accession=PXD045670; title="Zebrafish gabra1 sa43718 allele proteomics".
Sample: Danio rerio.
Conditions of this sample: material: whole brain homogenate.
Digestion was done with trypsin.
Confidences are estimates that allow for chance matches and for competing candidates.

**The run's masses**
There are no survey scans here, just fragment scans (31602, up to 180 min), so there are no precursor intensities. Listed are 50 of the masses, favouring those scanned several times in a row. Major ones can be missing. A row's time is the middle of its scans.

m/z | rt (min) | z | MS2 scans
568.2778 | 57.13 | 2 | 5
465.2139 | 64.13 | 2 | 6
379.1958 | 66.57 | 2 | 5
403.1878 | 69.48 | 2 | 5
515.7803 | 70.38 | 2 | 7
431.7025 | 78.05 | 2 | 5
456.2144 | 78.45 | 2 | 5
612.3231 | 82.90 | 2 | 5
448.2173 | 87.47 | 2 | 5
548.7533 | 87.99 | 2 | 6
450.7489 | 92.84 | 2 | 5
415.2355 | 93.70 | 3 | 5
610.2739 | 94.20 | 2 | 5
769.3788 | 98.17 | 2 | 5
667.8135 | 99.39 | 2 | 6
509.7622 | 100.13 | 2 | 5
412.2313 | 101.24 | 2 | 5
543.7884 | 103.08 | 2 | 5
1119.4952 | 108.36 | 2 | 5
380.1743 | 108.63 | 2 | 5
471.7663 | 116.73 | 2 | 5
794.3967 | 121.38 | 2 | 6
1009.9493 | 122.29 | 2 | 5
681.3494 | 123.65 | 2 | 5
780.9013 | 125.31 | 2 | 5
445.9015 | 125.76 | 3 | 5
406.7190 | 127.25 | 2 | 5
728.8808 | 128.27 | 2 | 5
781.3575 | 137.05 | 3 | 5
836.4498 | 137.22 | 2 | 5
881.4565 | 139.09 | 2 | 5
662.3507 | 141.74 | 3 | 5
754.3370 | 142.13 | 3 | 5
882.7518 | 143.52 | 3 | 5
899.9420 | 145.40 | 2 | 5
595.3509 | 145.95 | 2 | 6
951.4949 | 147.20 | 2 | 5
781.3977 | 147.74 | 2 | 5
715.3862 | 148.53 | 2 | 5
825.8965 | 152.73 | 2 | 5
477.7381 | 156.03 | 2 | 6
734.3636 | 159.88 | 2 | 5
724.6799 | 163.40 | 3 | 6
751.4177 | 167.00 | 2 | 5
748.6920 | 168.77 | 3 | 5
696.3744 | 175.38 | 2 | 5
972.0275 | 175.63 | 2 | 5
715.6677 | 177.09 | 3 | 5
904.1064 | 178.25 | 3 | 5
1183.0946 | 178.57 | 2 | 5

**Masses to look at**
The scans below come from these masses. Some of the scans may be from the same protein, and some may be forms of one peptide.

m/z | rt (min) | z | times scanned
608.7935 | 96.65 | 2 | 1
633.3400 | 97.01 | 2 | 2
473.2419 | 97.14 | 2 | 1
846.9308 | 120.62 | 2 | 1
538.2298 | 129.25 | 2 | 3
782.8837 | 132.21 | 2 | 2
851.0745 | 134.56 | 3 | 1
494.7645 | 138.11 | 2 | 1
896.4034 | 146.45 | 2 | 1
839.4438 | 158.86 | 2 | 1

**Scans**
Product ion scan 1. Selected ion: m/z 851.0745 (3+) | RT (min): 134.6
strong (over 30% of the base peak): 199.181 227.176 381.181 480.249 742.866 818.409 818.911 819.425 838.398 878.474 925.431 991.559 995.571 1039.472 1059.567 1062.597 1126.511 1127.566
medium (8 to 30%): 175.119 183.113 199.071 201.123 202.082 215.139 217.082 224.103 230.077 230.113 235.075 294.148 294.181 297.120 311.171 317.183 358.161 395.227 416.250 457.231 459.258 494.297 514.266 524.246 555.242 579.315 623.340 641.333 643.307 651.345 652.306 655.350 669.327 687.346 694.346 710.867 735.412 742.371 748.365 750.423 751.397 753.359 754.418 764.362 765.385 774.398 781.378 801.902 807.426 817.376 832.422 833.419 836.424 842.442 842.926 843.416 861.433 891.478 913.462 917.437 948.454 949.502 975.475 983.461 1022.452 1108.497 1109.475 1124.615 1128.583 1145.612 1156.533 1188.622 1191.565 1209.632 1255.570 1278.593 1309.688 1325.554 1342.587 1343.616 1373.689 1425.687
Annotation: y(2) at 294.148 | y(3) at 381.181 | y(4) at 480.249 | y(5) at 579.315 | y(6) at 694.346 | y(7) at 781.378 | y(8) at 838.398 | y(9) at 925.431 | y(10) at 1039.472 | y(11) at 1126.511 | y(13) at 1342.587 | b(2) at 227.176 | b(6) at 651.345 | b(7) at 750.423 | b(9) at 878.474 | b(10) at 991.559 | b(11) at 1062.597 | b(12) at 1209.632 | y(3)-CH4SO at 317.183 | y(4)-CH4SO at 416.250 | y(8)-CH4SO at 774.398 | y(9)-CH4SO at 861.433 | y(10)-CH4SO at 975.475 | y(10)-NH3 at 1022.452 | y(11)-H2O at 1108.497 | y(11)-NH3 at 1109.475 | y(11)-NH3++ at 555.242 | y(13)-NH3 at 1325.554 | a(2) at 199.181
Proposed sequence: LLTGEHVGALAM(ox)SESNSGSDVVSM(ox)K (near certain)
Protein: Isovaleryl-CoA dehydrogenase, mitochondrial (ivd, Q7ZTH9)

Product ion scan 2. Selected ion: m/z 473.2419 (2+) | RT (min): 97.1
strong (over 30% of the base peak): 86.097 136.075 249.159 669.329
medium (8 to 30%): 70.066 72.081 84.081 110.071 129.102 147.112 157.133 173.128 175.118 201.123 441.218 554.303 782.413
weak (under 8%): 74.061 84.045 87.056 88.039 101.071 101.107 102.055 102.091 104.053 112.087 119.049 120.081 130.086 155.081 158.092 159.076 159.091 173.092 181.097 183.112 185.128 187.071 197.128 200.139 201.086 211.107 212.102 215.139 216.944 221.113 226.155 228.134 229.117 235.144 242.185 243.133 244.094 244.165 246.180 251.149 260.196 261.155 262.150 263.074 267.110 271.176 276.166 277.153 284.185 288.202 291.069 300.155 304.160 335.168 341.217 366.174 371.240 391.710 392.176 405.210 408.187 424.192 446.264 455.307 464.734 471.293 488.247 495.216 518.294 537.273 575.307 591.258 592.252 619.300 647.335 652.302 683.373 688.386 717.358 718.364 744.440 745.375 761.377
Annotation: y(1) at 175.118 | y(2) at 304.160 | y(3) at 441.218 | y(4) at 554.303 | y(5) at 669.329 | y(5)++ at 335.168 | y(6) at 782.413 | y(6)++ at 391.710 | b(2) at 277.153 | b(3) at 392.176 | y(1)-NH3 at 158.092 | y(3)-NH3 at 424.192 | y(4)-NH3 at 537.273 | y(5)-NH3 at 652.302 | a(2) at 249.159 | int(LD-CO) at 201.123 | int(LD) at 229.117 | int(LH) at 251.149 | int(HE) at 267.110 | int(DLH) at 366.174 | int(DLHE) at 495.216 | imm(E-H2O) at 84.045 | imm(L/I) at 86.097 | imm(D) at 88.039 | imm(E) at 102.055 | imm(H) at 110.071 | imm(R-NH3) at 112.087 | imm(Y) at 136.075
Proposed sequence: YLDLHER (near certain)
Protein: Mitochondrial import inner membrane translocase subunit Tim10 (timm10, Q6DI06)

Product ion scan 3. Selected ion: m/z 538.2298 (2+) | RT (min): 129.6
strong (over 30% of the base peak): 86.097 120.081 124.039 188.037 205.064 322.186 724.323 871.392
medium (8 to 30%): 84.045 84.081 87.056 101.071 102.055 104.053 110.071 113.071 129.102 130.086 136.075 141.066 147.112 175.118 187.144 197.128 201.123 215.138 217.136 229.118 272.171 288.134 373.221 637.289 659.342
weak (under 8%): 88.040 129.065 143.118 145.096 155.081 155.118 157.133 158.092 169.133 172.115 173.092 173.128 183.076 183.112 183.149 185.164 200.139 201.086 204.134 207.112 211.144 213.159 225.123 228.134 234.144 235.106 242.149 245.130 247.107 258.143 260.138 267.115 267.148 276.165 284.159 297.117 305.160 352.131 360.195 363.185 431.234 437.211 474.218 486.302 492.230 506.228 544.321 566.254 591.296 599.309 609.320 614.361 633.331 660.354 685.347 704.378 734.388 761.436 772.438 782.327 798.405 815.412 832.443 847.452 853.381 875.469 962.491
Annotation: y(1) at 175.118 | y(2) at 322.186 | y(3) at 437.211 | y(4) at 566.254 | y(5) at 637.289 | y(6) at 724.323 | y(7) at 871.392 | b(2) at 205.064 | b(3) at 352.131 | y(1)-NH3 at 158.092 | y(2)-NH3 at 305.160 | y(7)-H2O at 853.381 | b(2)-CH4SO at 141.066 | b(3)-CH4SO at 288.134 | precursor-CH4SO++ at 506.228 | imm(E-H2O) at 84.045 | imm(D) at 88.040 | imm(E) at 102.055 | imm(M) at 104.053 | imm(F) at 120.081
Proposed sequence: GM(ox)FSAEDFR (near certain)
Protein: V-type proton ATPase subunit F (atp6v1f, Q6DRK0)
Probably co-isolated: MLQLVEESK, charge 2, m/z 538.79; its peaks: y(1) at 147.112 | y(2) at 234.144 | b(2) at 245.130 | y(3) at 363.185 | y(4) at 492.230 | y(5) at 591.296 | y(6) at 704.378 | y(7) at 832.443

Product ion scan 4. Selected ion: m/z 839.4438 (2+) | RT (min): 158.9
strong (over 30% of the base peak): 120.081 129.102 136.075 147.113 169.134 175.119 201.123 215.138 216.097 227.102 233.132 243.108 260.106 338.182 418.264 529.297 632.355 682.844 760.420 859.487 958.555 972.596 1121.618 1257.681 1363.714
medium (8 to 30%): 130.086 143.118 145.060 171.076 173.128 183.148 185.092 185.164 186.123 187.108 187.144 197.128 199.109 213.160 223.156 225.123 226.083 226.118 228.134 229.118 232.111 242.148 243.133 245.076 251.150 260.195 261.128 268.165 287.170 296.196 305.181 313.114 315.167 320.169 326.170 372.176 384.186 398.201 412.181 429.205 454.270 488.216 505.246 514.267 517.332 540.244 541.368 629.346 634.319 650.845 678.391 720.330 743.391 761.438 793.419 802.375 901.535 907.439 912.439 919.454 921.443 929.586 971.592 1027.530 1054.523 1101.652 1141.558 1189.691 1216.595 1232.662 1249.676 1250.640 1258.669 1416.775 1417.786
Annotation: y(1) at 147.113 | y(3) at 305.181 | y(4) at 418.264 | y(5) at 517.332 | y(6) at 632.355 | y(7) at 760.420 | y(8) at 859.487 | y(9) at 958.555 | y(10) at 1121.618 | y(11) at 1249.676 | y(12) at 1363.714 | b(2) at 145.060 | b(3) at 216.097 | b(4) at 315.167 | b(5) at 429.205 | b(7) at 720.330 | y(1)-H2O at 129.102 | y(1)-NH3 at 130.086 | y(2)-NH3 at 201.123 | y(3)-H2O at 287.170 | y(7)-NH3 at 743.391 | y(11)-NH3 at 1232.662 | b(5)-NH3 at 412.181 | b(6)-NH3 at 540.244 | b(8)-NH3 at 802.375 | int(GAV) at 228.134 | imm(Y) at 136.075
Proposed sequence: SGAVNQYVVQDVLSAK (near certain)
Protein: Condensin complex subunit 1 (ncapd2, A0A8M1NUS6)

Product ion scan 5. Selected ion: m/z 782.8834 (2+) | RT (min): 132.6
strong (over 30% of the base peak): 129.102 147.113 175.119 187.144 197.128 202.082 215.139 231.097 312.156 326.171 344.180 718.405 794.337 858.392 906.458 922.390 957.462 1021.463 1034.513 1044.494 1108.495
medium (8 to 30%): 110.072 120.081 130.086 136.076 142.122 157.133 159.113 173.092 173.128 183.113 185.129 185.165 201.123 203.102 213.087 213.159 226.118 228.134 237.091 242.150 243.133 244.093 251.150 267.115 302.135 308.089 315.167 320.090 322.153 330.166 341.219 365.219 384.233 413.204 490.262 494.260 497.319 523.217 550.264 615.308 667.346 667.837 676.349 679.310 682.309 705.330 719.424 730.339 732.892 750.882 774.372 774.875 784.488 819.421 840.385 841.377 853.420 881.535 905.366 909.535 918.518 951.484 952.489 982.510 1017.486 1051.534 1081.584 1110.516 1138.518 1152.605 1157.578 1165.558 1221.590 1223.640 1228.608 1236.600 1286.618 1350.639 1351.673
Annotation: y(1) at 175.119 | y(2) at 322.153 | y(4) at 550.264 | y(5) at 679.310 | y(6) at 794.337 | y(7) at 922.390 | y(8) at 1021.463 | y(9) at 1108.495 | y(10) at 1221.590 | y(11) at 1350.639 | b(2) at 215.139 | b(3) at 344.180 | y(5)-CH4SO at 615.308 | y(6)-CH4SO at 730.339 | y(7)-CH4SO at 858.392 | y(7)-NH3 at 905.366 | y(8)-CH4SO at 957.462 | y(9)-CH4SO at 1044.494 | y(10)-CH4SO at 1157.578 | y(11)-CH4SO at 1286.618 | b(2)-H2O at 197.128 | b(3)-H2O at 326.171 | a(2) at 187.144 | precursor-CH4SO++ at 750.882 | precursor-NH3++ at 774.372 | int(SVQ) at 315.167 | precursor-NH3++ isotope at 774.875
Proposed sequence: LTELSVQDEEVM(ox)R (near certain)
Protein: Mitochondrial import inner membrane translocase subunit Tim10 (timm10, Q6DI06)
Probably co-isolated: VTEAMQSTLDSEVR, charge 2, m/z 783.38; its peaks: b(2) at 201.123 | b(3) at 330.166 | y(4) at 490.262 | y(7) at 819.421 | y(8) at 906.458 | y(9) at 1034.513 | y(10) at 1165.558

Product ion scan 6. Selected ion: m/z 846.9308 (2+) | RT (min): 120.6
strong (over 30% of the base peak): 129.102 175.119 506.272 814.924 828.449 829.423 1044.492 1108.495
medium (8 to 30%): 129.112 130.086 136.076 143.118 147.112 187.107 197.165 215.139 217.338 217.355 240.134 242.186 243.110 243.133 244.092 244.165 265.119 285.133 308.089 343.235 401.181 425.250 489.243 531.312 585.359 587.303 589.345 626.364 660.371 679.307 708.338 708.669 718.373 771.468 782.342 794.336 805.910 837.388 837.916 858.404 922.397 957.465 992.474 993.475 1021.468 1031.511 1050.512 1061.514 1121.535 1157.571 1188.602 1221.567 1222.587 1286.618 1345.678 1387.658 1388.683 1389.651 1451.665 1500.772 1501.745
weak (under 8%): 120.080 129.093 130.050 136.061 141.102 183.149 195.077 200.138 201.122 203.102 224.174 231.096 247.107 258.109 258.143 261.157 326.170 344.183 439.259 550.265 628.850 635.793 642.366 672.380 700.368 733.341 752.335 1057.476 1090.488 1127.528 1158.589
Compared with scan 5, this peptide measures about 128.09 Da heavier. Recurring here: scan 5's y(1), y(4), y(5), y(6), y(7), y(8), y(9) and y(10). Shifted by that mass: scan 5's b(2) to 343.235 (b(3) here).
Annotation: y(1) at 175.119 | y(4) at 550.265 | y(5) at 679.307 | y(6) at 794.336 | y(7) at 922.397 | y(8) at 1021.468 | y(9) at 1108.495 | y(10) at 1221.567 | y(12) at 1451.665 | b(2) at 242.186 | b(3) at 343.235 | b(5) at 585.359 | b(7) at 771.468 | y(8)-CH4SO at 957.465 | y(9)-CH4SO at 1044.492 | y(9)-H2O at 1090.488 | y(11)-CH4SO at 1286.618 | b(2)-H2O at 224.174 | precursor-CH4SO++ at 814.924 | precursor-H2O++ at 837.916 | imm(R) at 129.112
Proposed sequence: KLTELSVQDEEVM(ox)R (near certain)
Protein: Mitochondrial import inner membrane translocase subunit Tim10 (timm10, Q6DI06)

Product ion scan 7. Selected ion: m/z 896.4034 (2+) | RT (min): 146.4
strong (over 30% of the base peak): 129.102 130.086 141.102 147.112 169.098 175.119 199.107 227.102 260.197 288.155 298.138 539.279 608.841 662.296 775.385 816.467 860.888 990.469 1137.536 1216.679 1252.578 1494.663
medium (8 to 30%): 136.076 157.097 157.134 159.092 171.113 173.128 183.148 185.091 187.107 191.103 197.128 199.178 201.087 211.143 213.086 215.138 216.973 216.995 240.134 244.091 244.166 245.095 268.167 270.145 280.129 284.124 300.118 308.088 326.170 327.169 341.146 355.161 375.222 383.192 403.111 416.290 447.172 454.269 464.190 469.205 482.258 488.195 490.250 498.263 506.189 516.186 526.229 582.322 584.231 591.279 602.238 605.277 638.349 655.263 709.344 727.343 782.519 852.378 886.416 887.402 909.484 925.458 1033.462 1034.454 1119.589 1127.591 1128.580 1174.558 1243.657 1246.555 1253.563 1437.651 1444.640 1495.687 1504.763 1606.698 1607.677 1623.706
Annotation: y(1) at 147.112 | y(2) at 260.197 | y(3) at 375.222 | y(4) at 490.250 | y(5) at 605.277 | y(6) at 662.296 | y(7) at 775.385 | y(9) at 990.469 | y(10) at 1137.536 | y(11) at 1252.578 | y(13) at 1437.651 | y(14) at 1494.663 | y(15) at 1623.706 | y(16)++ at 860.888 | b(2) at 169.098 | b(3) at 298.138 | b(4) at 355.161 | b(7) at 655.263 | y(1)-H2O at 129.102 | y(1)-NH3 at 130.086 | y(8)-NH3 at 886.416 | y(15)-NH3 at 1606.698 | y(16)-NH3++ at 852.378 | b(3)-H2O at 280.129 | a(2) at 141.102 | a(3) at 270.145 | precursor-H2O++ at 887.402 | int(EGG) at 244.091 | int(PEG) at 284.124 | int(PEGG) at 341.146 | int(GDDD) at 403.111 | int(PEGGQ) at 469.205 | int(PEGGQD) at 584.231
Proposed sequence: APEGGQDFSQLGDDDLK (near certain)
Protein: cyclin-dependent kinase (cdk11b, A0A8M3BC62)

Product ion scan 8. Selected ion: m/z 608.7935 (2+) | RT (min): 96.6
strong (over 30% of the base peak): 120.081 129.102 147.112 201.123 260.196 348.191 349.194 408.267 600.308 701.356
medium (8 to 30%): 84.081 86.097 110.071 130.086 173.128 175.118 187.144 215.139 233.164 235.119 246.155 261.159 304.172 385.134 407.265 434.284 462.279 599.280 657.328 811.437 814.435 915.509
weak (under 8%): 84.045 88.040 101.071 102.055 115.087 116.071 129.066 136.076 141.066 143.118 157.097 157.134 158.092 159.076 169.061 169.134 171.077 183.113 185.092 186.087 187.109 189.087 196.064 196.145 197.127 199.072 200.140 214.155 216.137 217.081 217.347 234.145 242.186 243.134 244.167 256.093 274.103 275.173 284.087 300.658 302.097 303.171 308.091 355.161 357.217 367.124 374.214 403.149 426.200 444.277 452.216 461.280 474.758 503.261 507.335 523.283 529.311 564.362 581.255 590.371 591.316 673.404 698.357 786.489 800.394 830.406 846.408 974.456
Annotation: y(1) at 175.118 | y(2) at 246.155 | y(3) at 374.214 | y(4) at 503.261 | y(5) at 600.308 | y(5)++ at 300.658 | y(6) at 701.356 | y(7) at 814.435 | b(3) at 302.097 | b(4) at 403.149 | y(1)-NH3 at 158.092 | b(2)-H2O at 169.061 | b(3)-H2O at 284.087 | b(4)-H2O at 385.134 | a(1) at 102.055 | a(2) at 159.076 | a(3) at 274.103 | int(PEQ) at 355.161 | int(PEQA) at 426.200 | imm(E-H2O) at 84.045 | imm(L/I) at 86.097 | imm(D) at 88.040 | imm(Q) at 101.071
Proposed sequence: EGDTLTPEQAR (near certain)
Protein: Ribosome assembly factor mrt4 (mrto4, Q568C9)

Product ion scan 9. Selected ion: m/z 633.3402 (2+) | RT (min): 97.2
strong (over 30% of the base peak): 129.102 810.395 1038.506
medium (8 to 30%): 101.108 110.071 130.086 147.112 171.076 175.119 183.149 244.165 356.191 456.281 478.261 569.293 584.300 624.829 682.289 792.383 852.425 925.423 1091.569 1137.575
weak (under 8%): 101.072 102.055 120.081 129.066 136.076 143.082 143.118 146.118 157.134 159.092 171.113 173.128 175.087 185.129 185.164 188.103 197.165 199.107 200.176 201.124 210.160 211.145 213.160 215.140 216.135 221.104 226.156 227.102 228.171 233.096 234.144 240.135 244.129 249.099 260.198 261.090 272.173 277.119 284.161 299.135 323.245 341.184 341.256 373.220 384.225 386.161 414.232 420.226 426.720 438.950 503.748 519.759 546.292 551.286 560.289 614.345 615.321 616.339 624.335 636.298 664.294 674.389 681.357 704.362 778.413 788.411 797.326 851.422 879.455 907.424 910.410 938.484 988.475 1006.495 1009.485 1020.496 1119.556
Annotation: y(1) at 175.119 | y(6) at 797.326 | y(7) at 925.423 | y(8) at 1038.506 | y(8)++ at 519.759 | y(9) at 1137.575 | y(9)++ at 569.293 | b(2) at 228.171 | b(3) at 341.256 | b(9) at 1091.569 | b(9)++ at 546.292 | y(7)-H2O at 907.424 | y(8)-H2O at 1020.496 | y(9)-H2O at 1119.556 | y(9)-H2O++ at 560.289 | b(2)-H2O at 210.160 | b(2)-NH3 at 211.145 | b(3)-H2O at 323.245 | a(1) at 101.108 | a(2) at 200.176 | precursor-H2O++ at 624.335 | precursor-NH3++ at 624.829
Proposed sequence: KVIKM(ox)SDC(cam)IR (near certain)
Protein: Docking protein 2 (dok2, A0A8M1PZH7)

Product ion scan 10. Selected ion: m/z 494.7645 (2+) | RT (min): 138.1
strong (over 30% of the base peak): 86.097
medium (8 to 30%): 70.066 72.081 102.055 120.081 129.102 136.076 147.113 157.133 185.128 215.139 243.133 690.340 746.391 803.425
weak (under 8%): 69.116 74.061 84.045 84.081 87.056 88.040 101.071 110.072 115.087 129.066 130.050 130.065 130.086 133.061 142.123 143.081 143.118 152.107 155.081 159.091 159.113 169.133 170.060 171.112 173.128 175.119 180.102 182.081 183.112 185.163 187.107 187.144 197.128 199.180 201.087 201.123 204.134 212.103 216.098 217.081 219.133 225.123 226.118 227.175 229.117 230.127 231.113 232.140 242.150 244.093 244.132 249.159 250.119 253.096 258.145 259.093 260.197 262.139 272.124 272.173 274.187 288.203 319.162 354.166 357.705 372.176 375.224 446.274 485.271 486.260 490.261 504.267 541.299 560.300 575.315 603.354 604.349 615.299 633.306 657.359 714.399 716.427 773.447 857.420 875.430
Annotation: y(1) at 147.113 | y(2) at 262.139 | y(3) at 375.224 | y(4) at 504.267 | y(5) at 633.306 | y(6) at 746.391 | y(7) at 875.430 | b(2) at 243.133 | y(1)-H2O at 129.102 | y(1)-NH3 at 130.086 | y(5)-H2O at 615.299 | y(7)-H2O at 857.420 | b(2)-H2O at 225.123 | a(2) at 215.139 | int(ELE-H2O) at 354.166 | int(ELE) at 372.176 | imm(E-H2O) at 84.045 | imm(K-NH3) at 84.081 | imm(L/I) at 86.097 | imm(D) at 88.040 | imm(E) at 102.055
Proposed sequence: LELEELDK (near certain)
Protein: Aquaporin-8a.2 (aqp8a.2, A1L2B1)

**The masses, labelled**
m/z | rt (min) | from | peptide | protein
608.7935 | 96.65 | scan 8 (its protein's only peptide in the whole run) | EGDTLTPEQAR | mrto4 (rests on one peptide)
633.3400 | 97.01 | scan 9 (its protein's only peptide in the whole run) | KVIKM(ox)SDC(cam)IR | dok2 (rests on one peptide)
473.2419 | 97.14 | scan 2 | YLDLHER | timm10
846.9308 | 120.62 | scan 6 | KLTELSVQDEEVM(ox)R | timm10
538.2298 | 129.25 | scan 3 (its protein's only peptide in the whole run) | GM(ox)FSAEDFR | atp6v1f (rests on one peptide)
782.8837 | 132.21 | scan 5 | LTELSVQDEEVM(ox)R | timm10
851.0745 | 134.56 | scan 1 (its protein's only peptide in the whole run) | LLTGEHVGALAM(ox)SESNSGSDVVSM(ox)K | ivd (rests on one peptide)
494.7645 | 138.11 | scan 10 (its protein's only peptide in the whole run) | LELEELDK | aqp8a.2 (rests on one peptide)
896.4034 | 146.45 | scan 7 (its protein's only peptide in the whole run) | APEGGQDFSQLGDDDLK | cdk11b (rests on one peptide)
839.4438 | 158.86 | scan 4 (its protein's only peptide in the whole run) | SGAVNQYVVQDVLSAK | ncapd2 (rests on one peptide)

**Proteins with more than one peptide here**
- Scans 2, 5 and 6: 3 peptides of Mitochondrial import inner membrane translocase subunit Tim10 (timm10, Q6DI06). These scans cover residues 58-64 and 68-81 of its 88 residues.